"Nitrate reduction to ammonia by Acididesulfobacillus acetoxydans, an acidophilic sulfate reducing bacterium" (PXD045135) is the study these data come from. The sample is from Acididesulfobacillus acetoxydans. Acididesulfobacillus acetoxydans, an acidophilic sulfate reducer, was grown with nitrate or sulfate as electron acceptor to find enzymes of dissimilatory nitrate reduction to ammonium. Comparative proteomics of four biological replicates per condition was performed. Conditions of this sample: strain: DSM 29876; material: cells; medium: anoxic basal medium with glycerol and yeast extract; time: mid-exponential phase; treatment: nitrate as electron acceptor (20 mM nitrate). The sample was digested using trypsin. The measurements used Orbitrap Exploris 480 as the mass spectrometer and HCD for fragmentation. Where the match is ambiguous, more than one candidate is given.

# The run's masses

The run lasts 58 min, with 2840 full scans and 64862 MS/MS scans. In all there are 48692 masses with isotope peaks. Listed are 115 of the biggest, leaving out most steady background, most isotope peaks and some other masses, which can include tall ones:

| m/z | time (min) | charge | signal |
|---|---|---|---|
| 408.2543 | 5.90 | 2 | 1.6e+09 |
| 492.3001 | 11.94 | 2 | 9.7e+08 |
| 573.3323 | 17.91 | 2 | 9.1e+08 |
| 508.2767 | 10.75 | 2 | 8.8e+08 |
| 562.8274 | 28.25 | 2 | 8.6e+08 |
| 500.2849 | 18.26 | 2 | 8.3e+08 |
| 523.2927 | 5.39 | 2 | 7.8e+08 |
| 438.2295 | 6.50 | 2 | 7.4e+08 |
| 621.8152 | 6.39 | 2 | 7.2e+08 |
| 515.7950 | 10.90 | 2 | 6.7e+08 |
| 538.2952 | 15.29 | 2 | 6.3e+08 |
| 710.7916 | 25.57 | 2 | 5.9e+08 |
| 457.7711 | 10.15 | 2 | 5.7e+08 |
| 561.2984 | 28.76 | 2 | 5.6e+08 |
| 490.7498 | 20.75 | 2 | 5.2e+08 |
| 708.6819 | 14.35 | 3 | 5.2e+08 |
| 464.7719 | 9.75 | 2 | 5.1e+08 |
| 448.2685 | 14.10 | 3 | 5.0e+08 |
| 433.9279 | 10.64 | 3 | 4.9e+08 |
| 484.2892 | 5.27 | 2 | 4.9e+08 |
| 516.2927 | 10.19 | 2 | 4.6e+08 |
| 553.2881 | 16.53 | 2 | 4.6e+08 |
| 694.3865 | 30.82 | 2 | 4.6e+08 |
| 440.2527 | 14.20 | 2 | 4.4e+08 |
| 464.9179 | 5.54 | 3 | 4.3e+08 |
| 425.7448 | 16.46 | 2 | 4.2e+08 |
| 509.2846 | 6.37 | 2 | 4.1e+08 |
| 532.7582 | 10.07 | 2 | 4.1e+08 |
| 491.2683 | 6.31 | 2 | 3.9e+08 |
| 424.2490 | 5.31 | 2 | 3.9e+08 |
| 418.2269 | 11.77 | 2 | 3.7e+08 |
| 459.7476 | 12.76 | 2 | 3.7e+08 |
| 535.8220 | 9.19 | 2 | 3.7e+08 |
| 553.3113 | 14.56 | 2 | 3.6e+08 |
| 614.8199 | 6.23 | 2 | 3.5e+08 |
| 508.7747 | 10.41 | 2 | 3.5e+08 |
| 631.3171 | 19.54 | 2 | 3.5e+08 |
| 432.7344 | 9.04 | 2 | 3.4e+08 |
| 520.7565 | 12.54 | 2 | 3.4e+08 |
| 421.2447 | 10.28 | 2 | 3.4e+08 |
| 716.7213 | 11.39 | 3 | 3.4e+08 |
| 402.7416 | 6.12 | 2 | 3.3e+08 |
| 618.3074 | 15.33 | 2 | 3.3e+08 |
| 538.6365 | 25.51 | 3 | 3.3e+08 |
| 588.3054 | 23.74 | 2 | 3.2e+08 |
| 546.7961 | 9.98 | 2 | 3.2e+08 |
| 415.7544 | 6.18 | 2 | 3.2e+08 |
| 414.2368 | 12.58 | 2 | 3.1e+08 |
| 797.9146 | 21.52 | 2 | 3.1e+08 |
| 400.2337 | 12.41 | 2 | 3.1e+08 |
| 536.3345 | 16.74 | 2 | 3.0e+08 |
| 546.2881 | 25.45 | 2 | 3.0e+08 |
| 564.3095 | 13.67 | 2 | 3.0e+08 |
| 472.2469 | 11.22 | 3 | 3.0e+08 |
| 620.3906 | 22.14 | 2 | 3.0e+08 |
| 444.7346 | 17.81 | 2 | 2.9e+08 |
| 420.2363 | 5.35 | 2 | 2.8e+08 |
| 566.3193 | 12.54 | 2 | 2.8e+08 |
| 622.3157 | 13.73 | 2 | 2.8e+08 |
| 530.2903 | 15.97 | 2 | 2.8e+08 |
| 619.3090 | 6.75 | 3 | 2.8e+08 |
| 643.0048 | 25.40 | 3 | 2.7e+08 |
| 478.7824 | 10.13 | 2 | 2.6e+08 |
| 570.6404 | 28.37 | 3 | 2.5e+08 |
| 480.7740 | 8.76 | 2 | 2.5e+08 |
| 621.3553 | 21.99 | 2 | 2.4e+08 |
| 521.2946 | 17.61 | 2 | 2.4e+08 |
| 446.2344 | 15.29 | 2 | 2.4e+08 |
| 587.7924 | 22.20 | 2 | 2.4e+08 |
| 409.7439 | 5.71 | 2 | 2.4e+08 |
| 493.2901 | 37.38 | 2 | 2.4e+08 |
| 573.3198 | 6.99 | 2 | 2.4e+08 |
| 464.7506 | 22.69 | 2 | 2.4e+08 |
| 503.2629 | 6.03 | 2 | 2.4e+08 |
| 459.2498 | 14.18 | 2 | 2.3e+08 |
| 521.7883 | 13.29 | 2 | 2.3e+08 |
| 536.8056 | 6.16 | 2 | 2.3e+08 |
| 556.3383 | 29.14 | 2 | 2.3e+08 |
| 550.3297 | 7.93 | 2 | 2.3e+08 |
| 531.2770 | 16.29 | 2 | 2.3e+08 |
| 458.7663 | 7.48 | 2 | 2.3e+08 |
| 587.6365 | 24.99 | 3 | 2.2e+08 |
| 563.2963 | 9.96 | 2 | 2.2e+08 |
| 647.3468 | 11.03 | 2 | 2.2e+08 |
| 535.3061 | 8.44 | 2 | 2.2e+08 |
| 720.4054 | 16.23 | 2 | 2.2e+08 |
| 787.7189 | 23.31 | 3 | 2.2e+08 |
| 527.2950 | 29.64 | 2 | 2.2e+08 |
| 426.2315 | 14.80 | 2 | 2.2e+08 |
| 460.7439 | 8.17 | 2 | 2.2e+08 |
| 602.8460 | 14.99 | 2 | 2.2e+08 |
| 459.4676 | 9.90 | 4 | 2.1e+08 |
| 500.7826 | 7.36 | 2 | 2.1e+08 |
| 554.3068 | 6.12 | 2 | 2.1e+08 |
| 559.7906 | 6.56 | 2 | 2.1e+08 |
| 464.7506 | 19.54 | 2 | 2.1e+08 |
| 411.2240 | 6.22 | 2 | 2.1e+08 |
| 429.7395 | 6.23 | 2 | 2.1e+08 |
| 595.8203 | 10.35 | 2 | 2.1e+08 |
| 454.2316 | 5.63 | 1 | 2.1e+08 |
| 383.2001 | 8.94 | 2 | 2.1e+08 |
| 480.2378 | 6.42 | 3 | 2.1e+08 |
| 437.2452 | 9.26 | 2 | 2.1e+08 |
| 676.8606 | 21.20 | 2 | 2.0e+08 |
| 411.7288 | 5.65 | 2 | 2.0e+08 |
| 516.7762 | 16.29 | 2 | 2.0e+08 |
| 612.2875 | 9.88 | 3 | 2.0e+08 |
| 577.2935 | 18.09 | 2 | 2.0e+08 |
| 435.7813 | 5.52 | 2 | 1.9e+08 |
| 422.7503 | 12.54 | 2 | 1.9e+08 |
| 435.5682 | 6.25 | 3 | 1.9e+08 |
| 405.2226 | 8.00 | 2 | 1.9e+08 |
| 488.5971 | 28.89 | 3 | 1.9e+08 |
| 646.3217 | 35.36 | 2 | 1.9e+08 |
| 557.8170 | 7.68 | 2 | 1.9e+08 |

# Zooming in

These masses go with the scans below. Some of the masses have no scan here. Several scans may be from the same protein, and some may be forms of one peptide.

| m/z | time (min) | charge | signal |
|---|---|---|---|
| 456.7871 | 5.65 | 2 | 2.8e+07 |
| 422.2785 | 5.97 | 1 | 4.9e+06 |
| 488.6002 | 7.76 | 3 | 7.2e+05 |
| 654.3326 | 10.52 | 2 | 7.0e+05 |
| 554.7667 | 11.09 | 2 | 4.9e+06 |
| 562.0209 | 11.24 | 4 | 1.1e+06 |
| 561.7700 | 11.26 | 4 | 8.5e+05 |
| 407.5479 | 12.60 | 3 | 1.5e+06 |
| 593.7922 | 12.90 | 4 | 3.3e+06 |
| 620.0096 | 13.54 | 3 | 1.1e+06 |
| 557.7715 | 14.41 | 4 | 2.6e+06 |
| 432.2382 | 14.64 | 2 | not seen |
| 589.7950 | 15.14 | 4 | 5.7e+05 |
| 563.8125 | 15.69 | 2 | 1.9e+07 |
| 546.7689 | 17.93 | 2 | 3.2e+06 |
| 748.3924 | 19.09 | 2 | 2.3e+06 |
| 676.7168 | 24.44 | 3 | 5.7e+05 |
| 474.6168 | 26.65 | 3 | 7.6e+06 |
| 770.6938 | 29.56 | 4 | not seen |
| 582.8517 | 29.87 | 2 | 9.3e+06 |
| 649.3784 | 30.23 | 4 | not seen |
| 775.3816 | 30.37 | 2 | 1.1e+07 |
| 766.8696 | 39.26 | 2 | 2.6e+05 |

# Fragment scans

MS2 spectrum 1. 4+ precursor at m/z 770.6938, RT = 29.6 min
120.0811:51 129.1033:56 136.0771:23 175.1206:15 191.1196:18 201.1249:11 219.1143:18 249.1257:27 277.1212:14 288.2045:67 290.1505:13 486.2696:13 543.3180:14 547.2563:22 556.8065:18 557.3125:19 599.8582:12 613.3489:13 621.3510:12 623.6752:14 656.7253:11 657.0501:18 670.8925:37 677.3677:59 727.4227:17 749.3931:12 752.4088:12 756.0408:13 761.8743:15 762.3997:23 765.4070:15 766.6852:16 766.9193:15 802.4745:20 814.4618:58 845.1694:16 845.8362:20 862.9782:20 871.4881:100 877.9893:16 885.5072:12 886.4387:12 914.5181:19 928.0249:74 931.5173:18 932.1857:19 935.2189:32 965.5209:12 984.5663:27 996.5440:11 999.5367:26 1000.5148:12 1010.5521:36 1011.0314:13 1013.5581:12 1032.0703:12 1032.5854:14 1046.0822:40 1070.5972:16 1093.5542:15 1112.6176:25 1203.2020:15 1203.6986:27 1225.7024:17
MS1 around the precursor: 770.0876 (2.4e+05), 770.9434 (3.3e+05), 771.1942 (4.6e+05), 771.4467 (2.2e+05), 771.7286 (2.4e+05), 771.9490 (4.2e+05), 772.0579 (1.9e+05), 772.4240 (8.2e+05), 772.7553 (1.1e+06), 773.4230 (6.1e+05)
ID: FEGNVKPGGLLLLNSSLVKVEPQRTDLR
Assignment confidence: near certain, 99%
Peak assignments: imm. F (120.0811) | y1 (175.1206) | internal-SL (201.1249) | a2 (249.1257) | b2 (277.1212) | y2 (288.2045) | y4-H2O (486.2696) | y14+++ (543.3180) | b5 (547.2563) | b11++ (556.8065) | y9++ (557.3125) | b12++ (613.3489) | y10++ (621.3510) | y17+++ (656.7253) | y11++ (670.8925) | y12++ (727.4227) | y22+++ (802.4745) | y14++ (814.4618) | y23+++ (845.1694) | y15-NH3++ (862.9782) | y15++ (871.4881) | y7 (885.5072) | b9 (886.4387) | y16++ (928.0249) | b26+++ (931.5173) | y26+++ (935.2189) | y17++ (984.5663) | y8-H2O (996.5440) | b10 (999.5367) | y18-NH3++ (1032.5854) | b11 (1112.6176) | y22++ (1203.2020) | y22++ iso1 (1203.6986) | b12 (1225.7024)

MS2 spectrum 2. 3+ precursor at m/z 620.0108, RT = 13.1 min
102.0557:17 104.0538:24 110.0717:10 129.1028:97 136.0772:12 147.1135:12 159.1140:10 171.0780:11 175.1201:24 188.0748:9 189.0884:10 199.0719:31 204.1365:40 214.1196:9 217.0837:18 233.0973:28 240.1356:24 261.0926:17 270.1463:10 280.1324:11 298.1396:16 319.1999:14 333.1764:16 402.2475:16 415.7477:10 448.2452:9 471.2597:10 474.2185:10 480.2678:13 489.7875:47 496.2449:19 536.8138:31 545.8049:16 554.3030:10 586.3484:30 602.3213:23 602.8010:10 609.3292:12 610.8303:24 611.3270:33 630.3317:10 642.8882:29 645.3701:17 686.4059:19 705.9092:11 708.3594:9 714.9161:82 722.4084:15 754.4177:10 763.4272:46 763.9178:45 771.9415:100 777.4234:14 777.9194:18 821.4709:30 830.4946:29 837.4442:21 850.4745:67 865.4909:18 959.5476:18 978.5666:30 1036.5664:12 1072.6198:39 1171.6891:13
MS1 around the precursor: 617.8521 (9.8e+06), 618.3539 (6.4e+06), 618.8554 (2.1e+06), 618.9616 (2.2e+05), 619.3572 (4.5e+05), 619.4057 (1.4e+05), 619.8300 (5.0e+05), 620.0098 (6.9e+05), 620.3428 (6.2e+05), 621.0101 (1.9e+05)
ID: ESVNGSLVLEGKKDQVR
Assignment confidence: near certain, 99%
Peak assignments: a1 (102.0557) | y1 (175.1201) | a2 (189.0884) | b2-H2O (199.0719) | internal-VN (214.1196) | b2 (217.0837) | b3-H2O (298.1396) | y3 (402.2475) | y7++ (415.7477) | y8-H2O++ (471.2597) | y8++ (480.2678) | y9++ (536.8138) | y10++ (586.3484) | y11++ (642.8882) | y5 (645.3701) | y12++ (686.4059) | y13-H2O++ (705.9092) | y13++ (714.9161) | y14-NH3++ (763.4272) | y14++ (771.9415) | y15++ (821.4709) | y7 (830.4946) | y9 (1072.6198) | y10 (1171.6891)
Apparently also in the isolation window: MEKGALLYEGK (2+), giving y1 (147.1135) | y2 (204.1365) | b2 (261.0926) | y3 (333.1764) | y4 (496.2449) | y5 (609.3292) | b6 (630.3317) | y6 (722.4084) | y8 (850.4745) | y9 (978.5666)

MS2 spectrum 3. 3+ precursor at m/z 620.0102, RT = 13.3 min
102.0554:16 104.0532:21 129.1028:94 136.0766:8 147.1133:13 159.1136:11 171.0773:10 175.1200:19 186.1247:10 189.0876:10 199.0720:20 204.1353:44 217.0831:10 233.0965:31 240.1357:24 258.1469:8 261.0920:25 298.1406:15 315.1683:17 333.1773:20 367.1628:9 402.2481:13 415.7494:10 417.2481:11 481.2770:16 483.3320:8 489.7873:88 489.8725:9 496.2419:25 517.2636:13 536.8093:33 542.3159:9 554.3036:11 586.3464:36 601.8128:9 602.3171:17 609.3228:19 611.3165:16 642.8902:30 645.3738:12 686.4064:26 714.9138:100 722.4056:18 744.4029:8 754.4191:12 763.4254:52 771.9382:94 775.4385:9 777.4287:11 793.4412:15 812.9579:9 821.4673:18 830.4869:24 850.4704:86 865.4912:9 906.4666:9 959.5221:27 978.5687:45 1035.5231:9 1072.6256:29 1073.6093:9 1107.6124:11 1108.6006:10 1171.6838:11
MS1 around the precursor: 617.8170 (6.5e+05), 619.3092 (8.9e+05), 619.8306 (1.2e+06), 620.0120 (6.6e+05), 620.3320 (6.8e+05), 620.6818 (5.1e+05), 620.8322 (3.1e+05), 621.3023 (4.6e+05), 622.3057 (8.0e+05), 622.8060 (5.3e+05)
Same precursor as scan 2 and at about the same time. Shared peaks include scan 2's y9++, y10, y10++, y11++, y12++, y13++, y14++ and y15++.
ID: ESVNGSLVLEGKKDQVR
Assignment confidence: near certain, 99%
Peak assignments: a1 (102.0554) | y1 (175.1200) | internal-GK (186.1247) | a2 (189.0876) | b2-H2O (199.0720) | b2 (217.0831) | internal-GSL-H2O (240.1357) | internal-GSL (258.1469) | b3-H2O (298.1406) | internal-EGK (315.1683) | y3 (402.2481) | y7++ (415.7494) | y9++ (536.8093) | y10++ (586.3464) | y11++ (642.8902) | y5 (645.3738) | y12++ (686.4064) | y13++ (714.9138) | y14-NH3++ (763.4254) | y14++ (771.9382) | y15-NH3++ (812.9579) | y15++ (821.4673) | y7 (830.4869) | y8 (959.5221) | y9 (1072.6256) | y10 (1171.6838)
Apparently also in the isolation window: MEKGALLYEGK (2+), giving y1 (147.1133) | y2 (204.1353) | b2 (261.0920) | y3 (333.1773) | y4 (496.2419) | y8 (850.4704) | y9 (978.5687) | b9 (1035.5231) | y10 (1107.6124)

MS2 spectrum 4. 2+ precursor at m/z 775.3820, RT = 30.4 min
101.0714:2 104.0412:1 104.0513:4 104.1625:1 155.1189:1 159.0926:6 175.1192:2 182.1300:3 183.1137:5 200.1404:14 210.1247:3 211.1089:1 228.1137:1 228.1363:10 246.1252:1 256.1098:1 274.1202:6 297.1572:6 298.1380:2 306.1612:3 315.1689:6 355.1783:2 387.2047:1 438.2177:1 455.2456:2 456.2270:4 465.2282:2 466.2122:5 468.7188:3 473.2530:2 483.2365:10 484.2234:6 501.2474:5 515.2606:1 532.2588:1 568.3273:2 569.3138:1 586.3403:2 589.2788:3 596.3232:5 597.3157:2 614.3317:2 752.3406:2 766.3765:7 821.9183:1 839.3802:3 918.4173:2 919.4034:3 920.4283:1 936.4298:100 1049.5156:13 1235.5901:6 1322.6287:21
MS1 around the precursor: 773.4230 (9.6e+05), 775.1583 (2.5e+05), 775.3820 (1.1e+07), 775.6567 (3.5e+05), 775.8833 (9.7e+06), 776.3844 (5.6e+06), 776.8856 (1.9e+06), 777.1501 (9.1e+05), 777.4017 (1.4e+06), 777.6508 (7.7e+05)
ID: QVSWIPSYGPEMR
Assignment confidence: near certain, 99%
Peak assignments: a1 (101.0714) | imm. M (104.0513) | imm. W (159.0926) | y1 (175.1192) | a2 (200.1404) | b2-H2O (210.1247) | b2-NH3 (211.1089) | b2 (228.1363) | internal-SW-CO (246.1252) | internal-SW-H2O (256.1098) | internal-SW (274.1202) | b3-H2O (297.1572) | b3-NH3 (298.1380) | y2 (306.1612) | b3 (315.1689) | internal-SWI (387.2047) | y8++ (468.7188) | a4 (473.2530) | b4-H2O (483.2365) | b4-NH3 (484.2234) | b4 (501.2474) | y4 (532.2588) | a5 (586.3403) | y5 (589.2788) | b5-H2O (596.3232) | b5-NH3 (597.3157) | b5 (614.3317) | y6 (752.3406) | p-H2O++ (766.3765) | y7 (839.3802) | y8-H2O (918.4173) | y8-NH3 (919.4034) | y8 (936.4298) | y9 (1049.5156) | y10 (1235.5901) | y11 (1322.6287)

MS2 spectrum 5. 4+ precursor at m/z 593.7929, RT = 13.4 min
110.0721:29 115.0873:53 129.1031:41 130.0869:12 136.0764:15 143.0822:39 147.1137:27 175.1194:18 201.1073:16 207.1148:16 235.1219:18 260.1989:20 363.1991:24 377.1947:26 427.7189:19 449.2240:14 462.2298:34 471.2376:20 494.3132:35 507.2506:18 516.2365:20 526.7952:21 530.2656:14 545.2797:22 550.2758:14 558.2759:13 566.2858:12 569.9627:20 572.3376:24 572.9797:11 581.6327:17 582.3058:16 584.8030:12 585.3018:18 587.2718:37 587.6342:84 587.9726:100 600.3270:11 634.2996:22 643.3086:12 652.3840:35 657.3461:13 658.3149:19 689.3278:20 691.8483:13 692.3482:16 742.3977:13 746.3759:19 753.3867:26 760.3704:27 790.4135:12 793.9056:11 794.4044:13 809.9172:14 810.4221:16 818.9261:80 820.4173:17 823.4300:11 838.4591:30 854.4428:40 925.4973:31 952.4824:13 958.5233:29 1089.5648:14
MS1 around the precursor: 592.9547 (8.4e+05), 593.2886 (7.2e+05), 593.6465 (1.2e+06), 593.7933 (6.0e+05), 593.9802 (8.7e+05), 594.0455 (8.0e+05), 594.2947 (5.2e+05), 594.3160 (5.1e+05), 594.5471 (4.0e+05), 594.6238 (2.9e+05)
ID: KVKHETSLEFNSADQAAGM(+15.99)HR
Assignment confidence: very likely, 90%
Peak assignments: imm. H (110.0721) | y1 (175.1194) | y4 (516.2365) | b9++ (526.7952) | y5 (587.2718) | b10++ (600.3270) | b11++ (657.3461) | y6 (658.3149) | b12-H2O++ (691.8483) | b12-NH3++ (692.3482) | b14++ (793.9056) | b14++ iso1 (794.4044)
Apparently also in the isolation window: AAGYRPHTSWSAPHIK (3+), giving b2 (143.0822) | y1 (147.1137) | y2 (260.1989) | y4 (494.3132) | y6 (652.3840) | b7 (753.3867) | y7 (838.4591) | y8 (925.4973)

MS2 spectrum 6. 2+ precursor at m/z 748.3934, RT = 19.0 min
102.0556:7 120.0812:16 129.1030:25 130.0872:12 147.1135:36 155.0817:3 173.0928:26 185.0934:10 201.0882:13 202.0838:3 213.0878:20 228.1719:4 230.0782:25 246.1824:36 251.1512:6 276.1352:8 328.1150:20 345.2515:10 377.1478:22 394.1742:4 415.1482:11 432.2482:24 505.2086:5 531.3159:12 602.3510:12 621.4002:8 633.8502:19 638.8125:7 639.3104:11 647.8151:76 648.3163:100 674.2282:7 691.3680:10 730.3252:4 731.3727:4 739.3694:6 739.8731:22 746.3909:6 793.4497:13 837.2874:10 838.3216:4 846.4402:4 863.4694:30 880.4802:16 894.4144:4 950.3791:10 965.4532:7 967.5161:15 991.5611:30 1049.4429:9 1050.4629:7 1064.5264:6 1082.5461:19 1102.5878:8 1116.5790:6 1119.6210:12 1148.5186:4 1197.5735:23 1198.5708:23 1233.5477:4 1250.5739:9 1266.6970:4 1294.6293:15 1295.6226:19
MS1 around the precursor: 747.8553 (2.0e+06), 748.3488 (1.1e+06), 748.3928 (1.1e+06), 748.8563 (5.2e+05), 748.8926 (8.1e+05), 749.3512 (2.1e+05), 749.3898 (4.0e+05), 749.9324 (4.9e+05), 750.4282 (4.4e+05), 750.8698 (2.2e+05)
ID: NDFQKNFAVGEVK
Assignment confidence: very likely, 90%
Peak assignments: imm. E (102.0556) | imm. F (120.0812) | y1-H2O (129.1030) | y1-NH3 (130.0872) | y1 (147.1135) | a2 (202.0838) | y2-H2O (228.1719) | b2 (230.0782) | y2 (246.1824) | b3 (377.1478) | y4 (432.2482) | b4 (505.2086) | y5 (531.3159) | y6 (602.3510) | y11++ (633.8502) | y12++ (691.3680) | b6-NH3 (730.3252) | p-NH3++ (739.8731) | y8-NH3 (846.4402) | y8 (863.4694) | b7 (894.4144) | b8 (965.4532) | y9 (991.5611) | b9 (1064.5264) | y10-NH3 (1102.5878) | y10 (1119.6210) | y11 (1266.6970)

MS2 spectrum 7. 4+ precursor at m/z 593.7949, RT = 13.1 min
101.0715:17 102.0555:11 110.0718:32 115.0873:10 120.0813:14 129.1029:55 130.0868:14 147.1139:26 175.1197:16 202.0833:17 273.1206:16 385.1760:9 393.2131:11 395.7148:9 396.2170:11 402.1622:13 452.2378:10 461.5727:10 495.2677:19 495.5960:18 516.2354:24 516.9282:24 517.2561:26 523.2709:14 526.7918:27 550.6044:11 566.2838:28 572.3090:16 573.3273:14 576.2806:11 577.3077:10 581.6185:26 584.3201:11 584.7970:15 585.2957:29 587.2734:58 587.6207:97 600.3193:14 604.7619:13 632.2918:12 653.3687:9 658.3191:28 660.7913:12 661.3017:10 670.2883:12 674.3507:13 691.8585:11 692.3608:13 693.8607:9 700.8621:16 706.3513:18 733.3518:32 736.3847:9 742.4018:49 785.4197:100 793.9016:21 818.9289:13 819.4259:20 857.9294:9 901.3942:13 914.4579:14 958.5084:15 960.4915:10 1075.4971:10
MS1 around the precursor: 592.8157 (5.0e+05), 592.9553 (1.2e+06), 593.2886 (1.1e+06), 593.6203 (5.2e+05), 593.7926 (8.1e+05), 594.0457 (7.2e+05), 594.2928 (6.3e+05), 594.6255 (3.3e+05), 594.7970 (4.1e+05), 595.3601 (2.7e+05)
Same precursor as scan 5 and at about the same time. Recurring here: that scan's b9++, b10++, b14++, y1, y4, y5 and y6.
ID: KVKHETSLEFNSADQAAGM(+15.99)HR
Assignment confidence: very likely, 90%
Peak assignments: imm. Q (101.0715) | imm. E (102.0555) | imm. H (110.0718) | imm. F (120.0813) | y1 (175.1197) | internal-NSA (273.1206) | y7-NH3++ (385.1760) | internal-SADQ (402.1622) | y4-CH4SO (452.2378) | y4 (516.2354) | y5-CH4SO (523.2709) | b9++ (526.7918) | y5 (587.2734) | b10++ (600.3193) | y6 (658.3191) | y12++ (660.7913) | b12-H2O++ (691.8585) | b12-NH3++ (692.3608) | b12++ (700.8621) | b20+++ (733.3518) | b13++ (736.3847) | b14++ (793.9016) | b15++ (857.9294) | y8 (901.3942)

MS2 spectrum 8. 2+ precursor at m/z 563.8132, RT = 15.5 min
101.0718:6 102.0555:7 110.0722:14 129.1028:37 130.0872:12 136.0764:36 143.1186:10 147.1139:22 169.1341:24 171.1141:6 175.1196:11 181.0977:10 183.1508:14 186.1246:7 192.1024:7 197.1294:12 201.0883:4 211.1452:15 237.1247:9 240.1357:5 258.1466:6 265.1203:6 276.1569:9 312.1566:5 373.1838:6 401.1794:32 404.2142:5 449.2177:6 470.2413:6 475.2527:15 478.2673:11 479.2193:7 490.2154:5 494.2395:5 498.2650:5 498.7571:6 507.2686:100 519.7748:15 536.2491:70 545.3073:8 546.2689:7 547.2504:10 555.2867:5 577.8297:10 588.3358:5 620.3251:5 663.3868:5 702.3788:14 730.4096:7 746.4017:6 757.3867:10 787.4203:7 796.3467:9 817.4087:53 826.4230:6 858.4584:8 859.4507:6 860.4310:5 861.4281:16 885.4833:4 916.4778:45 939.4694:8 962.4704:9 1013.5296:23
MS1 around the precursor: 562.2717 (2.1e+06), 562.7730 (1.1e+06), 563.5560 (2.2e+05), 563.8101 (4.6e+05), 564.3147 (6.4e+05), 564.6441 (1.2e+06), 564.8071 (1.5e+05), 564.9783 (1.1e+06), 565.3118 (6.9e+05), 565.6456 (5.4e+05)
ID: LPVDNLAQEK
Assignment confidence: near certain, 99%
Peak assignments: imm. Q (101.0718) | imm. E (102.0555) | y1-H2O (129.1028) | y1-NH3 (130.0872) | y1 (147.1139) | internal-PV-CO (169.1341) | a2 (183.1508) | internal-PV (197.1294) | b2 (211.1452) | y2-H2O (258.1466) | y2 (276.1569) | internal-PVD (312.1566) | y3 (404.2142) | y4 (475.2527) | y9-H2O++ (498.2650) | y9-NH3++ (498.7571) | y9++ (507.2686) | y5 (588.3358) | y6 (702.3788) | y7 (817.4087) | y8 (916.4778) | y9 (1013.5296)

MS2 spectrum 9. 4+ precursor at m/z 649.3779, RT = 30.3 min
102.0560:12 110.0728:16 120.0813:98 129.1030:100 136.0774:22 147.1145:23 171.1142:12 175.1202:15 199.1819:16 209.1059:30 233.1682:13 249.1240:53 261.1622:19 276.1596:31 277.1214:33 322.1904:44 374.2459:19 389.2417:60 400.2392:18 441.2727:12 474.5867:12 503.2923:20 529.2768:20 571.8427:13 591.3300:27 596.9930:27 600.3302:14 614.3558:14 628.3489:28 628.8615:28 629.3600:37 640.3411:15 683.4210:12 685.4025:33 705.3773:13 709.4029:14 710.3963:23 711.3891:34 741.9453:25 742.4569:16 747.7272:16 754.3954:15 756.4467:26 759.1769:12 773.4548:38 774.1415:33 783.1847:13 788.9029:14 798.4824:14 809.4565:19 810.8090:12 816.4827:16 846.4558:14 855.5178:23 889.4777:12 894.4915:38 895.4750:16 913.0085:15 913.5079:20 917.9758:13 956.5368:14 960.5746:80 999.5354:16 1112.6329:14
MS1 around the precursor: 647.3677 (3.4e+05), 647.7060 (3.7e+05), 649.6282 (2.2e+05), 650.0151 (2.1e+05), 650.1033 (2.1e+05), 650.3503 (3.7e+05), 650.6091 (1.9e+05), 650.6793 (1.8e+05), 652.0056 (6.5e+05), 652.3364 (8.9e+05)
Against scan 1, the neutral mass is about 485.26 Da lighter. Recurring here: that scan's b2, b10, b11 and y1. Shifted by that mass, divided by the ion's charge: that scan's y7 to 400.2392 (y3 here), y14++ to 571.8427 (y10++ here), y15++ to 628.8615 (y11++ here), y16++ to 685.4025 (y12++ here), y17++ to 741.9453 (y13++ here).
ID: FEGNVKPGGLLLLNSSLVKVEPQR
Assignment confidence: near certain, 99%
Peak assignments: imm. E (102.0560) | imm. F (120.0813) | y1 (175.1202) | a2 (249.1240) | b2 (277.1214) | y3 (400.2392) | y4 (529.2768) | y10++ (571.8427) | y5 (628.3489) | y11++ (628.8615) | y11++ iso1 (629.3600) | y19+++ (683.4210) | y12++ (685.4025) | y13++ (741.9453) | b7-H2O (754.3954) | y6 (756.4467) | y22+++ (773.4548) | y14++ (798.4824) | y23+++ (816.4827) | y7 (855.5178) | y18++ (960.5746) | b10 (999.5354) | b11 (1112.6329)

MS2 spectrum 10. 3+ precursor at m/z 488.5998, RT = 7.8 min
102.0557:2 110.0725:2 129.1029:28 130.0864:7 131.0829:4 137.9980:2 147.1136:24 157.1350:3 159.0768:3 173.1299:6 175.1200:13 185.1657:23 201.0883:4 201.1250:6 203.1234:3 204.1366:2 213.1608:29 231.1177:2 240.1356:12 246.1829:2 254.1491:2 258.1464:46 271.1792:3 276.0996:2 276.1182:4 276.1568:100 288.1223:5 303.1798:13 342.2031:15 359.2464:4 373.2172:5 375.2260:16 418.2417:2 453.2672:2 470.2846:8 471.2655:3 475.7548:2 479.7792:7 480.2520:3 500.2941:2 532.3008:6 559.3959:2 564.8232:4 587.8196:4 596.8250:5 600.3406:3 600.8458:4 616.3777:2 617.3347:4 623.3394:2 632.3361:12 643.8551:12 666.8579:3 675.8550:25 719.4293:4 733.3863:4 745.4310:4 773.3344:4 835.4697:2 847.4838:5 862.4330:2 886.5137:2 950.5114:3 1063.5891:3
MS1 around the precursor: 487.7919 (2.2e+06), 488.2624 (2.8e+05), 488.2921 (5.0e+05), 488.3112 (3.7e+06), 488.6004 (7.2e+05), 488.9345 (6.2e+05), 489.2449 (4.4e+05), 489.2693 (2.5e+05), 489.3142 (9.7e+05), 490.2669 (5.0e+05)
ID: ISAELDM(+15.99)EGKKVK
Assignment confidence: near certain, 99%
Peak assignments: imm. E (102.0557) | y1-H2O (129.1029) | y1-NH3 (130.0864) | y1 (147.1136) | a2 (173.1299) | b2 (201.1250) | y2 (246.1829) | b3-H2O (254.1491) | internal-SAE (288.1223) | y7++ (418.2417) | y8++ (475.7548) | y9++ (532.3008) | y5 (559.3959) | y10-CH4SO++ (564.8232) | y10-H2O++ (587.8196) | y10++ (596.8250) | y11-CH4SO++ (600.3406) | y11-CH4SO++ iso1 (600.8458) | y11-H2O++ (623.3394) | y11++ (632.3361) | y12-CH4SO++ (643.8551) | y12++ (675.8550) | y7 (835.4697) | y8 (950.5114) | y9 (1063.5891)

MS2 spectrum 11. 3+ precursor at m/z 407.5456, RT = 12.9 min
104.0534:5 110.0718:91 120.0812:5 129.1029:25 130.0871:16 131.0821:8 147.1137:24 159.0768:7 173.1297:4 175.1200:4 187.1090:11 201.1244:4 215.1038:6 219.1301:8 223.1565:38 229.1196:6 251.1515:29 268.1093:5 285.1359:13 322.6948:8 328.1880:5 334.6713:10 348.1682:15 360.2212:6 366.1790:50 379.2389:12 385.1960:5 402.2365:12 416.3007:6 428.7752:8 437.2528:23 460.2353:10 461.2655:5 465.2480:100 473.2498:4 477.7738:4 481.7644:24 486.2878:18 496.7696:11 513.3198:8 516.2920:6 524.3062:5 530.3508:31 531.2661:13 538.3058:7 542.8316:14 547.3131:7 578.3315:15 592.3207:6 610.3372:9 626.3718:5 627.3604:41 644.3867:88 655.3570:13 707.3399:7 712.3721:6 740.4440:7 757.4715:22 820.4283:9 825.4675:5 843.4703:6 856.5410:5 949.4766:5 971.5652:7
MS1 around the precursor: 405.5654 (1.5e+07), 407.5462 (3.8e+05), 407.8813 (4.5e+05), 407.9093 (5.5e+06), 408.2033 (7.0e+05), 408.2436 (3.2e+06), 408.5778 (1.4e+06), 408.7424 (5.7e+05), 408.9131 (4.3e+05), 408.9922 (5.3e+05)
Against scan 10, this peptide measures about 243.16 Da lighter. The peaks in common include that scan's b2 and y1. Moved by the same mass: scan 10's y7 to 592.3207 (y5 here), y8 to 707.3399 (y6 here), y9 to 820.4283 (y7 here).
ID: ISAELDMEGKK
Assignment confidence: very likely, 90%
Peak assignments: imm. M (104.0534) | y1-H2O (129.1029) | y1-NH3 (130.0871) | y1 (147.1137) | a2 (173.1297) | b2 (201.1244) | y4 (461.2655) | y5 (592.3207) | y6 (707.3399) | y7 (820.4283) | y8 (949.4766)
Apparently also in the isolation window: HIDVLNNRLK (3+), giving b2 (251.1515) | b3 (366.1790) | y3 (416.3007) | b4 (465.2480) | b5 (578.3315) | y5 (644.3867) | y6 (757.4715) | y7 (856.5410) | y8 (971.5652)

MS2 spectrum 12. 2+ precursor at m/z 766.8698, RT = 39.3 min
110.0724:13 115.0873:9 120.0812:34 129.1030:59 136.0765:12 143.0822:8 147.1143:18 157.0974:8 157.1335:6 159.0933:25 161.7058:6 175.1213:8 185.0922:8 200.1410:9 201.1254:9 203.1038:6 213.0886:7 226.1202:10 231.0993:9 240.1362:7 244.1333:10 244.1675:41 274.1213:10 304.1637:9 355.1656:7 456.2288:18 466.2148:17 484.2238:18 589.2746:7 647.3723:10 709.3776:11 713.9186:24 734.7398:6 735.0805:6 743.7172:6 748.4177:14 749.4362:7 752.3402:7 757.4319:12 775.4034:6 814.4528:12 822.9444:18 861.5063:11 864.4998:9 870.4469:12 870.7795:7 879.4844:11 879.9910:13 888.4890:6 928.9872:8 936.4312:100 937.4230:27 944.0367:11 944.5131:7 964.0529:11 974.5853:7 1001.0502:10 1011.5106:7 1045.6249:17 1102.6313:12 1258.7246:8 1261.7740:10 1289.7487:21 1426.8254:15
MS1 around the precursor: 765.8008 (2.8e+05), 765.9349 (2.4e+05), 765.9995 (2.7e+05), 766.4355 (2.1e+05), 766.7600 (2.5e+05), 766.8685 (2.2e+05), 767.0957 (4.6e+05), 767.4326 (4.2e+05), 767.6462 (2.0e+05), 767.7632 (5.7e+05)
Compared with scan 4, the neutral mass is about 17.02 Da lighter. The peaks in common include that scan's y1, y5, y6 and y8. Moved by the same mass: that scan's b4 to 484.2238.
ID: (-17.03)-QVSWIPSYGPEMR
Assignment confidence: very likely, 90%
Peak assignments: imm. Y (136.0765) | imm. W (159.0933) | y1 (175.1213) | a4 (456.2288) | b4-H2O (466.2148) | b4 (484.2238) | y5 (589.2746) | y6 (752.3402) | y8 (936.4312)
Apparently also in the isolation window: AATESLVNSPAGVQILTWWKK (3+), giving b2 (143.0822) | y1 (147.1143) | b3 (244.1333) | y4 (647.3723) | y5 (748.4177) | y6 (861.5063) | y7 (974.5853) | y12 (1426.8254)

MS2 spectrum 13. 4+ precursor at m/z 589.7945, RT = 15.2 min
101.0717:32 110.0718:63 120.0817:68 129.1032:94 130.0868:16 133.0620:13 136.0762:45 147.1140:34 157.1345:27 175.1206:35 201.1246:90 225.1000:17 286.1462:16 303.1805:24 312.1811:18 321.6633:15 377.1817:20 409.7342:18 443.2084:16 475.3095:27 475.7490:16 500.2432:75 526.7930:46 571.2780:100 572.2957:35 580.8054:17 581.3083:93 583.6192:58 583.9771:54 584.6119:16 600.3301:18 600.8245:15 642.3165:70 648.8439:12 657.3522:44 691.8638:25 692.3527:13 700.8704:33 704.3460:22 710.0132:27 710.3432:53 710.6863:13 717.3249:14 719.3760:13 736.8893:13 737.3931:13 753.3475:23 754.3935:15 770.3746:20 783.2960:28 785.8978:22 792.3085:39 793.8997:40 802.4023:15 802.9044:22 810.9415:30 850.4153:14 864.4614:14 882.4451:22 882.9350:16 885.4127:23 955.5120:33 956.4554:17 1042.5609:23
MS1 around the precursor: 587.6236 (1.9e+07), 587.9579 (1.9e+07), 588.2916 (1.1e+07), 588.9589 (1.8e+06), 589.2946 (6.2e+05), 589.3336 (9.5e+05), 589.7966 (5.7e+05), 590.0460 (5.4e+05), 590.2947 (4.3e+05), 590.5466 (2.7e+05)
Relative to scan 5, the neutral mass is about 15.99 Da lighter. Recurring here: that scan's b9++, b10++, b11++, b14++ and y1. Moved by the same mass: that scan's y4 to 500.2432, y5 to 571.2780, y6 to 642.3165.
ID: KVKHETSLEFNSADQAAGMHR
Assignment confidence: near certain, 99%
Peak assignments: imm. Q (101.0717) | imm. H (110.0718) | imm. F (120.0817) | y1 (175.1206) | internal-SL (201.1246) | y5++ (286.1462) | b5-NH3++ (303.1805) | y2 (312.1811) | y6++ (321.6633) | y7-NH3++ (377.1817) | y8++ (443.2084) | b4-H2O (475.3095) | y4 (500.2432) | b9++ (526.7930) | y5 (571.2780) | b15+++ (572.2957) | b10++ (600.3301) | y6 (642.3165) | b11-NH3++ (648.8439) | b11++ (657.3522) | b12-H2O++ (691.8638) | b12-NH3++ (692.3527) | b12++ (700.8704) | y19+++ (710.3432) | y13++ (717.3249) | y7-NH3 (753.3475) | y7 (770.3746) | b14++ (793.8997) | y8 (885.4127) | y9 (956.4554)

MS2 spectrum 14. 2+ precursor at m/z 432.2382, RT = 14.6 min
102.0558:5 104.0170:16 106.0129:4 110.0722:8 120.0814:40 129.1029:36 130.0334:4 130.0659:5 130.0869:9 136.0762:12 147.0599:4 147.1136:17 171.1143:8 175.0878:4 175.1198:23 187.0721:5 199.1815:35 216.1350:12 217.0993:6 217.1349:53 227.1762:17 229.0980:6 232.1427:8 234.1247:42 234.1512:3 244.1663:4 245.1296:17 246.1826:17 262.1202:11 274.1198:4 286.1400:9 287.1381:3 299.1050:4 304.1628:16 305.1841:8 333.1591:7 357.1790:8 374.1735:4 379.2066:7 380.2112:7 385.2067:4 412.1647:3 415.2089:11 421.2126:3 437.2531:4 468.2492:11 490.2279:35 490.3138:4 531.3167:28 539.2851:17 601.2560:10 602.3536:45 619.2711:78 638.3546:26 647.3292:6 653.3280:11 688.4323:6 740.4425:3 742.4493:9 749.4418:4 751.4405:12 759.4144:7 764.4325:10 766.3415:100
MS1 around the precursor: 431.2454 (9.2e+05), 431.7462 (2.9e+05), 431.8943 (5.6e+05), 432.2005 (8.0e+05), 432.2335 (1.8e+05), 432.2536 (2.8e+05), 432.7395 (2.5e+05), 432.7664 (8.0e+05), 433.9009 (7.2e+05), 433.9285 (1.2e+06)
Relative to scan 6, the neutral mass is about 632.31 Da lighter. Recurring here: that scan's y1, y2, y5 and y6.
ID: NFAVGEVK
Assignment confidence: very likely, 95%
Peak assignments: imm. E (102.0558) | imm. F (120.0814) | y1-H2O (129.1029) | y1-NH3 (130.0869) | y1 (147.1136) | a2 (234.1247) | y2 (246.1826) | b2 (262.1202) | internal-VGE (286.1400) | b3 (333.1591) | internal-AVGE (357.1790) | y5 (531.3167) | y6 (602.3536)
Apparently also in the isolation window: ILVAYSKA (2+), giving b2 (227.1762) | y3 (305.1841) | y4 (468.2492) | y5 (539.2851) | y6 (638.3546) | y7 (751.4405)

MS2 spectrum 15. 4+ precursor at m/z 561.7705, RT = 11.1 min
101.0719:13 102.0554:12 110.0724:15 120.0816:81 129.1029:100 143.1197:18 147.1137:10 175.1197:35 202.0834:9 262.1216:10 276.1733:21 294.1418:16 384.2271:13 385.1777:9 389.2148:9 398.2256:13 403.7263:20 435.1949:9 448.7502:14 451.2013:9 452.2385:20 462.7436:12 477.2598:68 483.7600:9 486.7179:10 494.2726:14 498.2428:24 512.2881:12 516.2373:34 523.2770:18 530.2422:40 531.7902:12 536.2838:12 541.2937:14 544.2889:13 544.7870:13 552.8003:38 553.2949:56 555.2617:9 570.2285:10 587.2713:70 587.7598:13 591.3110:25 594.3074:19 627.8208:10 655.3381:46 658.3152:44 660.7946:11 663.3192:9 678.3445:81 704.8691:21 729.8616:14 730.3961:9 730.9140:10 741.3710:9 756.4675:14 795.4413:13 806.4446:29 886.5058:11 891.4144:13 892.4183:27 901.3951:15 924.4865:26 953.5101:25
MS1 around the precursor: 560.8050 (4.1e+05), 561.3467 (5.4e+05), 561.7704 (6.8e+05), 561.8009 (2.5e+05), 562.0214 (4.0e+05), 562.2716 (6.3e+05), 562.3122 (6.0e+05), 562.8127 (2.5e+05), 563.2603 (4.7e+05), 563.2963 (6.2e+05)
Compared with scan 5, the neutral mass is about 128.09 Da lighter. Shared peaks include that scan's y1, y4, y5 and y6. Moved by the same mass, divided by the ion's charge: scan 5's b9++ to 462.7436 (b8++ here), b10++ to 536.2838 (b9++ here), b14++ to 729.8616 (b13++ here).
ID: VKHETSLEFNSADQAAGM(+15.99)HR
Assignment confidence: near certain, 98%
Peak assignments: imm. Q (101.0719) | imm. E (102.0554) | imm. H (110.0724) | imm. F (120.0816) | y1 (175.1197) | y5++ (294.1418) | y7-NH3++ (385.1777) | b7-H2O++ (389.2148) | b7++ (398.2256) | y8++ (451.2013) | y4-CH4SO (452.2385) | b8++ (462.7436) | y9++ (486.7179) | b4 (494.2726) | y10-CH4SO++ (498.2428) | y4 (516.2373) | y5-CH4SO (523.2770) | y10++ (530.2422) | b9++ (536.2838) | y5 (587.2713) | b11-H2O++ (627.8208) | y6 (658.3152) | y12++ (660.7946) | b12-H2O++ (663.3192) | b13++ (729.8616) | b7 (795.4413) | y8 (901.3951) | b8 (924.4865)
Apparently also in the isolation window: GIFKSSEVTR (2+), giving y5 (591.3110) | y6 (678.3445) | y7 (806.4446) | y8 (953.5101)

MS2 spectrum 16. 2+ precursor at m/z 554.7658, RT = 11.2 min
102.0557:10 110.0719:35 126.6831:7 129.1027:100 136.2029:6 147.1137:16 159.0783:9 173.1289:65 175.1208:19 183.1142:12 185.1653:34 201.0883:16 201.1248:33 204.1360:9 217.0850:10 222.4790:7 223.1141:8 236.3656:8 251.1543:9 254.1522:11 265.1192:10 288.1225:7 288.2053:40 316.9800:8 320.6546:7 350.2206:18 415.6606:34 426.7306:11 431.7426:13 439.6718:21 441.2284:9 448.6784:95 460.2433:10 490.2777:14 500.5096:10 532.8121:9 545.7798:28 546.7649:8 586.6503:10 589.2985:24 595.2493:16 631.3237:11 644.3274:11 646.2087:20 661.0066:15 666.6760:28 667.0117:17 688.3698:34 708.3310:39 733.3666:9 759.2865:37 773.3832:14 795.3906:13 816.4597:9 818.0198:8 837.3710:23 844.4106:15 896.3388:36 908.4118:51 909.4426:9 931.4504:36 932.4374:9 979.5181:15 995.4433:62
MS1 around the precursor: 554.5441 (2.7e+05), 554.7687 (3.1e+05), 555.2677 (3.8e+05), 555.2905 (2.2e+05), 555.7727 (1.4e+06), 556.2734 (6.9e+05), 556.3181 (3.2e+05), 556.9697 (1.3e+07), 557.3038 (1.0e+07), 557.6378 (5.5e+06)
Against scan 10, the neutral mass is about 355.26 Da lighter. The peaks in common include scan 10's b2 and y1. Shifted by that mass: scan 10's y5 to 204.1360 (y2 here), y8 to 595.2493 (y5 here), y9 to 708.3310 (y6 here).
ID: ISAELDM(+15.99)EGK
Assignment confidence: near certain, 99%
Peak assignments: imm. E (102.0557) | y1-H2O (129.1027) | y1 (147.1137) | a2 (173.1289) | b2-H2O (183.1142) | b2 (201.1248) | y2 (204.1360) | b3-H2O (254.1522) | internal-SAE (288.1225) | y5 (595.2493) | y6-CH4SO (644.3274) | y6 (708.3310) | y7 (837.3710) | y8-CH4SO (844.4106) | y8 (908.4118) | y9-CH4SO (931.4504) | y9 (995.4433)

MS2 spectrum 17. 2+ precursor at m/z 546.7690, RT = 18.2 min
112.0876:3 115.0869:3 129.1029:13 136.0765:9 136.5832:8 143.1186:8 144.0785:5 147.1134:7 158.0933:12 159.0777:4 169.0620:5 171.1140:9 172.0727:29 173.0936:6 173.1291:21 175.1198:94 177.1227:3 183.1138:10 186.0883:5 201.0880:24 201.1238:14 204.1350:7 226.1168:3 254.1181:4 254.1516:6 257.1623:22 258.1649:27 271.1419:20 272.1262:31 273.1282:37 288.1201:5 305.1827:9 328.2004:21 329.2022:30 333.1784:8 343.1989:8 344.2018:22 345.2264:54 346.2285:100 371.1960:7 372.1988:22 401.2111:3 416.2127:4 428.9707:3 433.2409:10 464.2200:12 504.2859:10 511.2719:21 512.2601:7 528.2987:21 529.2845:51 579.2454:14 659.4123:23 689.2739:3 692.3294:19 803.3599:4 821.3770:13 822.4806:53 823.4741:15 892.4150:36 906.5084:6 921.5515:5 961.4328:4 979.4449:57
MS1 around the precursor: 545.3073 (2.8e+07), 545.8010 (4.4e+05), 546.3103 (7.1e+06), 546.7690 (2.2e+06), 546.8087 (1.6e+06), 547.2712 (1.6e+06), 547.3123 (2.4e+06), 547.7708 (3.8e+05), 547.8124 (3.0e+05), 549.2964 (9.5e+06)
Against scan 16, this peptide measures about 15.99 Da lighter. Shared peaks include that scan's b2, y1 and y2. Shifted by that mass: that scan's y5 to 579.2454, y6 to 692.3294, y7 to 821.3770, y8 to 892.4150, y9 to 979.4449.
ID: ISAELDMEGK
Assignment confidence: near certain, 99%
Peak assignments: y1-H2O (129.1029) | y1 (147.1134) | a2 (173.1291) | b2-H2O (183.1138) | b2 (201.1238) | y2 (204.1350) | b3-H2O (254.1516) | internal-SAE (288.1201) | y3 (333.1784) | b4 (401.2111) | y4 (464.2200) | y5 (579.2454) | y6 (692.3294) | y7-H2O (803.3599) | y7 (821.3770) | y8 (892.4150) | y9-H2O (961.4328) | y9 (979.4449)

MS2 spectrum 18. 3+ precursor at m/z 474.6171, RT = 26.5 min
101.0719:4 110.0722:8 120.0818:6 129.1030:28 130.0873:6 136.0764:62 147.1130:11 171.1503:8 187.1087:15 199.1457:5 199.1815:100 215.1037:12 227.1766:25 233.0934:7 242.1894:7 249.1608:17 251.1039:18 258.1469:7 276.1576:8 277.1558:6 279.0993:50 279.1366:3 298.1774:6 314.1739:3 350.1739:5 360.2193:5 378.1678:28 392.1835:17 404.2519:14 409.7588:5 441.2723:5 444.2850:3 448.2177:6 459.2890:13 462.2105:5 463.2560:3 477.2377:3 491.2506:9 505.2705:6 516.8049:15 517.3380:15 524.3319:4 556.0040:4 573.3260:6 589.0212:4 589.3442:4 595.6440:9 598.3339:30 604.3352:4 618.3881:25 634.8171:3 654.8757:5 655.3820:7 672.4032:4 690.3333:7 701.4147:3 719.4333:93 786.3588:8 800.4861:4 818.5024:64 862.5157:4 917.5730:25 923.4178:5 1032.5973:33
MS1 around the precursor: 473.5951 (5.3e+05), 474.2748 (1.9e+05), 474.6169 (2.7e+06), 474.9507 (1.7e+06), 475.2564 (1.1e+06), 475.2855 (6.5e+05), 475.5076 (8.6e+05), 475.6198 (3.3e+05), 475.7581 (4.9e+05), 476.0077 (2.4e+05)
ID: LLYDVVTTLKEK
Assignment confidence: near certain, 99%
Peak assignments: y1-H2O (129.1030) | y1-NH3 (130.0873) | imm. Y (136.0764) | y1 (147.1130) | internal-VV-CO (171.1503) | internal-DV-CO (187.1087) | internal-VV (199.1457) | a2 (199.1815) | internal-DV (215.1037) | b2 (227.1766) | internal-LK (242.1894) | internal-LY-CO (249.1608) | internal-YD-CO (251.1039) | y2-H2O (258.1469) | y2 (276.1576) | internal-LY (277.1558) | internal-YD (279.0993) | internal-DVV (314.1739) | y6++ (360.2193) | internal-YDV (378.1678) | internal-LYD (392.1835) | y3 (404.2519) | y7++ (409.7588) | internal-TTLK (444.2850) | y8++ (459.2890) | internal-YDVV (477.2377) | internal-LYDV (491.2506) | b4 (505.2705) | y9++ (516.8049) | y4 (517.3380) | y10++ (598.3339) | b5 (604.3352) | y5 (618.3881) | y11++ (654.8757) | y11++ iso1 (655.3820) | y6-H2O (701.4147) | y6 (719.4333) | y7-H2O (800.4861) | y7 (818.5024) | y8 (917.5730) | y9 (1032.5973)

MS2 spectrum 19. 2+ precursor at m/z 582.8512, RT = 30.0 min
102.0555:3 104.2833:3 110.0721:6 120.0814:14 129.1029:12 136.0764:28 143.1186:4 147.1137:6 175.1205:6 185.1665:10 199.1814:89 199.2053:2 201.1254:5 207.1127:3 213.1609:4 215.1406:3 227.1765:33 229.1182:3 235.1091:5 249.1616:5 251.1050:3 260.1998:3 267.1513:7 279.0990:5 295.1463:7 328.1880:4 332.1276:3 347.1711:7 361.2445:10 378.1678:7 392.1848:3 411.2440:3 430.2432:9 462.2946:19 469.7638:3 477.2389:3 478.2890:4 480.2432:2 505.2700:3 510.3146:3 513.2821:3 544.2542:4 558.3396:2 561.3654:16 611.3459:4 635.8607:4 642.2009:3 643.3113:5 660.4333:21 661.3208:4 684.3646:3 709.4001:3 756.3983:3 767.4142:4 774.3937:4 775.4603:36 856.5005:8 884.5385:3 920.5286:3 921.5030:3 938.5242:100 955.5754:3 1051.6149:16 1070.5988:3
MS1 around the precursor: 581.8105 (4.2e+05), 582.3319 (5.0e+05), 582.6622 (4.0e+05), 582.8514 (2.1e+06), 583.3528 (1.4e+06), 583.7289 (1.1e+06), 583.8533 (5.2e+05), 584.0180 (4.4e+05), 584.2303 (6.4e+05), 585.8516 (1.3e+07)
Relative to scan 18, the neutral mass is about 257.14 Da lighter. The peaks in common include scan 18's b2, b4 and y1. Moved by the same mass: that scan's y4 to 260.1998 (y2 here), y5 to 361.2445 (y3 here), y6 to 462.2946 (y4 here), y7 to 561.3654 (y5 here), y8 to 660.4333 (y6 here).
ID: LLYDVVTTLK
Assignment confidence: near certain, 99%
Peak assignments: y1-H2O (129.1029) | imm. Y (136.0764) | y1 (147.1137) | a2 (199.1814) | internal-VT (201.1254) | internal-TL (215.1406) | b2 (227.1765) | internal-YD-CO (251.1050) | y2 (260.1998) | internal-YD (279.0990) | y3 (361.2445) | internal-YDV (378.1678) | internal-LYD (392.1848) | y4 (462.2946) | y8++ (469.7638) | internal-YDVV (477.2389) | b4 (505.2700) | y5 (561.3654) | y6 (660.4333) | y7 (775.4603) | y8-NH3 (921.5030) | y8 (938.5242) | y9 (1051.6149)
Apparently also in the isolation window: VLDFSLDVGQIKPSAR (3+), giving y1 (175.1205) | b2 (213.1609) | b3 (328.1880) | y4 (430.2432) | y5 (558.3396) | y8 (856.5005) | y9 (955.5754) | y10 (1070.5988)

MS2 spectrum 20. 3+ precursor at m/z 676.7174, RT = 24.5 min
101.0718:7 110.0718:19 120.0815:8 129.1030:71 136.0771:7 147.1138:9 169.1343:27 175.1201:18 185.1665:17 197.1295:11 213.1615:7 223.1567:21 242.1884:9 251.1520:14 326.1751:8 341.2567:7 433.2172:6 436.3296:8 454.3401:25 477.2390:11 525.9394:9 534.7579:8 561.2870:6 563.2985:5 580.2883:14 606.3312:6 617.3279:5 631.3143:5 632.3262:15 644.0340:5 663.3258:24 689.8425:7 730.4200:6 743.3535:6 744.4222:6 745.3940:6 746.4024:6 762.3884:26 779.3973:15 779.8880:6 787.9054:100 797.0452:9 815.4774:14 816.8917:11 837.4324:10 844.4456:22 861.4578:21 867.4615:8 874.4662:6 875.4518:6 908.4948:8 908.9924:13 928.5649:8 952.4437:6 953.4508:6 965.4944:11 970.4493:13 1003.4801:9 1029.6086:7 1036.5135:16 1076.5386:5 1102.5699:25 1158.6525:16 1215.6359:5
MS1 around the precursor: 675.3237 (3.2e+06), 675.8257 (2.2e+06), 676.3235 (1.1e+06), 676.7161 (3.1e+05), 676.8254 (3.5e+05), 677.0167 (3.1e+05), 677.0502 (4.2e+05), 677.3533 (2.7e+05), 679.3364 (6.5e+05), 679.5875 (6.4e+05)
ID: VLKLPVDNLAQEKFGNSR
Assignment confidence: near certain, 99%
Peak assignments: imm. Q (101.0718) | imm. F (120.0815) | y1 (175.1201) | a2 (185.1665) | b2 (213.1615) | b3 (341.2567) | y4 (433.2172) | b4-H2O (436.3296) | b4 (454.3401) | y15+++ (563.2985) | y5 (580.2883) | y11++ (632.3262) | y12++ (689.8425) | y14-NH3++ (779.3973) | y14++ (787.9054) | y7 (837.4324) | y15++ (844.4456) | y16++ (908.4948) | y16++ iso1 (908.9924) | y8 (965.4944) | y9 (1036.5135)
Apparently also in the isolation window: GAMHGTTLGSGPVVVWNSTR (3+), giving y5 (663.3258) | y6 (762.3884) | y7 (861.4578) | b11 (970.4493)

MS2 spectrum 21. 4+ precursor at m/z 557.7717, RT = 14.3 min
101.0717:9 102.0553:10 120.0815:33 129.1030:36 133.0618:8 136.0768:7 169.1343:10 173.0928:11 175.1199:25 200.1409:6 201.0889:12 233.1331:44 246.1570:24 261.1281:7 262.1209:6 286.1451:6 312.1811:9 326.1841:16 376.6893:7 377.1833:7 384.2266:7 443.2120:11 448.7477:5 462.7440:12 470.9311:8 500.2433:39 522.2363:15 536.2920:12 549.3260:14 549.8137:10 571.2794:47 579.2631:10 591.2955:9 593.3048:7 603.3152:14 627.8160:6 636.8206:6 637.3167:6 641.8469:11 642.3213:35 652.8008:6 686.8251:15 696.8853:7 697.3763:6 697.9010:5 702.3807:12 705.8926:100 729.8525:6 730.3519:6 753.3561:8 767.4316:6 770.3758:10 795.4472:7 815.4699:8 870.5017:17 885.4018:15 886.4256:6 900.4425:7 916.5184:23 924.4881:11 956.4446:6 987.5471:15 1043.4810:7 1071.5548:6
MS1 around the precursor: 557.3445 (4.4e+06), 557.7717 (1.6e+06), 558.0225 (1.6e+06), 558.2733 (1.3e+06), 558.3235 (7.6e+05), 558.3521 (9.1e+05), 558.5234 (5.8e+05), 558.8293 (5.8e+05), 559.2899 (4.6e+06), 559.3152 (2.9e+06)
Compared with scan 15, the neutral mass is about 16.00 Da lighter. Shared peaks include scan 15's b7, b8, b8++, b13++ and y1. Moved by the same mass, divided by the ion's charge: that scan's y4 to 500.2433, y5 to 571.2794, y5++ to 286.1451, y6 to 642.3213, y8 to 885.4018.
ID: VKHETSLEFNSADQAAGMHR
Assignment confidence: near certain, 98%
Peak assignments: imm. Q (101.0717) | imm. E (102.0553) | imm. F (120.0815) | y1 (175.1199) | y5++ (286.1451) | y2 (312.1811) | y7-NH3++ (377.1833) | y8++ (443.2120) | b8++ (462.7440) | y4 (500.2433) | y10++ (522.2363) | y5 (571.2794) | y11++ (579.2631) | b10++ (593.3048) | b11-H2O++ (627.8160) | b11++ (636.8206) | b11++ iso1 (637.3167) | y6 (642.3213) | y12++ (652.8008) | b13++ (729.8525) | b13++ iso1 (730.3519) | y7-NH3 (753.3561) | y7 (770.3758) | b7 (795.4472) | y8 (885.4018) | b8 (924.4881) | y9 (956.4446) | y10 (1043.4810) | b9 (1071.5548)
Apparently also in the isolation window: KATLVEIDAR (2+), giving b2 (200.1409) | y2 (246.1570) | y5 (603.3152) | y6 (702.3807) | y7 (815.4699) | b8 (870.5017) | y8 (916.5184)

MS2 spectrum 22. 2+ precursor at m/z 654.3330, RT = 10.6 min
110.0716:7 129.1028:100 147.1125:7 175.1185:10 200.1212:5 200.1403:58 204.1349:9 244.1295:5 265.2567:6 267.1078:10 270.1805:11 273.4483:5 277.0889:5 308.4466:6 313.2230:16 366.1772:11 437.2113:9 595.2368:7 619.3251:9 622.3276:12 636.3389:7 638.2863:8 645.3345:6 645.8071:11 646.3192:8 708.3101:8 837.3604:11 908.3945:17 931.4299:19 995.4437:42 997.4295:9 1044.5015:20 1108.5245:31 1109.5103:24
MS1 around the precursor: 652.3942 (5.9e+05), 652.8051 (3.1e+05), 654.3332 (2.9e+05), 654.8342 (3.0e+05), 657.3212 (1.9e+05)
Against scan 16, the neutral mass is about 199.13 Da heavier. The peaks in common include that scan's y1, y2, y5, y7, y8 and y9.
ID: AKISAELDM(+15.99)EGK
Assignment confidence: near certain, 99%
Peak assignments: y1-H2O (129.1028) | y1 (147.1125) | b2 (200.1403) | y2 (204.1349) | b3 (313.2230) | y5 (595.2368) | p-CH4SO++ (622.3276) | p-H2O++ (645.3345) | p-NH3++ (645.8071) | y6 (708.3101) | y7 (837.3604) | y8 (908.3945) | y9-CH4SO (931.4299) | y9 (995.4437) | y10 (1108.5245)

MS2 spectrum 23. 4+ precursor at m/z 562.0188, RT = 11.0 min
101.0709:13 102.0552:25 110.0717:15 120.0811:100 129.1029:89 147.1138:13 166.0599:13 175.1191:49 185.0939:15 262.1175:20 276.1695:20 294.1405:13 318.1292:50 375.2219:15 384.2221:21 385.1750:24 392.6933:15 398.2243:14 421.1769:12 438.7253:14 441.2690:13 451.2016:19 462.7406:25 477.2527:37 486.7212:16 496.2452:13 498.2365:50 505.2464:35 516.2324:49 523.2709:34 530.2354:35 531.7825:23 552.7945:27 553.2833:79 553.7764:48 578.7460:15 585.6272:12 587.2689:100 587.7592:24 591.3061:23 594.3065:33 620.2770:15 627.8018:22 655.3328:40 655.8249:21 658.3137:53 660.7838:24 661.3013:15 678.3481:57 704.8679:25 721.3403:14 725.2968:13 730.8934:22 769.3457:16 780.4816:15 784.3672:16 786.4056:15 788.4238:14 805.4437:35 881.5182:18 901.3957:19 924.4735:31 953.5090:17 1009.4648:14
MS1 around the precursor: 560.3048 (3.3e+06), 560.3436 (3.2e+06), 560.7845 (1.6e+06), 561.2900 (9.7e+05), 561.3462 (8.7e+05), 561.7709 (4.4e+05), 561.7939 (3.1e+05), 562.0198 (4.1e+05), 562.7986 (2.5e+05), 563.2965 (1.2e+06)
ID: VKHETSLEFNSADQAAGM(+15.99)HR as its M+1 isotope
Assignment confidence: toss-up, 50%
Runners-up: VKHETSLEFN(+0.98)SADQAAGM(+15.99)HR (long shot, 25%); VKHETSLEFNSADQAAGMH(+15.99)R as its M+1 isotope (long shot, 15%)
Peak assignments, assuming the first: imm. Q (101.0709) | imm. E (102.0552) | imm. H (110.0717) | imm. F (120.0811) | y1 (175.1191) | y5++ (294.1405) | internal-ETS (318.1292) | y7-NH3++ (385.1750) | b7++ (398.2243) | y8++ (451.2016) | b8++ (462.7406) | b4-NH3 (477.2527) | y9++ (486.7212) | y10-CH4SO++ (498.2365) | y4 (516.2324) | y5-CH4SO (523.2709) | y10++ (530.2354) | y11-NH3++ (578.7460) | y5 (587.2689) | b11-H2O++ (627.8018) | y6 (658.3137) | y12++ (660.7838) | b13-NH3++ (721.3403) | y7-NH3 (769.3457) | y8 (901.3957) | b8 (924.4735)

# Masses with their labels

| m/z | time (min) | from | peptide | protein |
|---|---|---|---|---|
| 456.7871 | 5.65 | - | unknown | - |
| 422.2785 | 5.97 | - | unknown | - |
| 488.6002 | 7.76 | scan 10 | ISAELDM(+15.99)EGKKVK | Uncharacterized protein (A0A8S0W948) |
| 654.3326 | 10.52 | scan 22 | AKISAELDM(+15.99)EGK | Uncharacterized protein (A0A8S0W948) |
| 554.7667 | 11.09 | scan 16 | ISAELDM(+15.99)EGK | Uncharacterized protein (A0A8S0W948) |
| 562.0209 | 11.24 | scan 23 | VKHETSLEFNSADQAAGM(+15.99)HR as its M+1 isotope (modification uncertain) | Uncharacterized protein (A0A8S0W948) |
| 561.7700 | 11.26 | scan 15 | VKHETSLEFNSADQAAGM(+15.99)HR | Uncharacterized protein (A0A8S0W948) |
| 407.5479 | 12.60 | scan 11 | ISAELDMEGKK | Uncharacterized protein (A0A8S0W948) |
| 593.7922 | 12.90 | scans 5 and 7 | KVKHETSLEFNSADQAAGM(+15.99)HR | Uncharacterized protein (A0A8S0W948) |
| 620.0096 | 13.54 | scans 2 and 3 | ESVNGSLVLEGKKDQVR | Uncharacterized protein (A0A8S0W948) |
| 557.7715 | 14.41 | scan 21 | VKHETSLEFNSADQAAGMHR | Uncharacterized protein (A0A8S0W948) |
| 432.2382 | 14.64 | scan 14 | NFAVGEVK | Uncharacterized protein (A0A8S0W948) |
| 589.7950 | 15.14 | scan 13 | KVKHETSLEFNSADQAAGMHR | Uncharacterized protein (A0A8S0W948) |
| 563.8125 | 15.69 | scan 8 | LPVDNLAQEK | 2-oxoglutarate oxidoreductase (A0A8S0XC69) |
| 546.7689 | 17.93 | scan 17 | ISAELDMEGK | Uncharacterized protein (A0A8S0W948) |
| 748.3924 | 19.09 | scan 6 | NDFQKNFAVGEVK | Uncharacterized protein (A0A8S0W948) |
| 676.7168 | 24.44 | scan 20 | VLKLPVDNLAQEKFGNSR | 2-oxoglutarate oxidoreductase (A0A8S0XC69) |
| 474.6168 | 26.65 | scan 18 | LLYDVVTTLKEK | Uncharacterized protein (A0A8S0W948) |
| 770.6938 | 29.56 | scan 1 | FEGNVKPGGLLLLNSSLVKVEPQRTDLR | 2-oxoglutarate oxidoreductase (A0A8S0XC69) |
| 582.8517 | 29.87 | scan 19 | LLYDVVTTLK | Uncharacterized protein (A0A8S0W948) |
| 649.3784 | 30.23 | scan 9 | FEGNVKPGGLLLLNSSLVKVEPQR | 2-oxoglutarate oxidoreductase (A0A8S0XC69) |
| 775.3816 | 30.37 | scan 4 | QVSWIPSYGPEMR | 2-oxoglutarate oxidoreductase (A0A8S0XC69) |
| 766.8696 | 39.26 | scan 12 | (-17.03)-QVSWIPSYGPEMR | 2-oxoglutarate oxidoreductase (A0A8S0XC69) |

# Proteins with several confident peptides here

- Scans 1, 4, 8, 9, 12 and 20: 5 peptides of 2-oxoglutarate oxidoreductase (DEACI_2536, A0A8S0XC69). These scans cover residues 32-44 and 81-126 of its 180 residues.
- Scans 2, 3, 5, 6, 7, 10, 11, 13, 14, 15, 16, 17, 18, 19, 21, 22 and 23: 11 peptides of Uncharacterized protein (DEACI_2922, A0A8S0W948). These scans cover residues 6-34 and 40-85 of its 224 residues.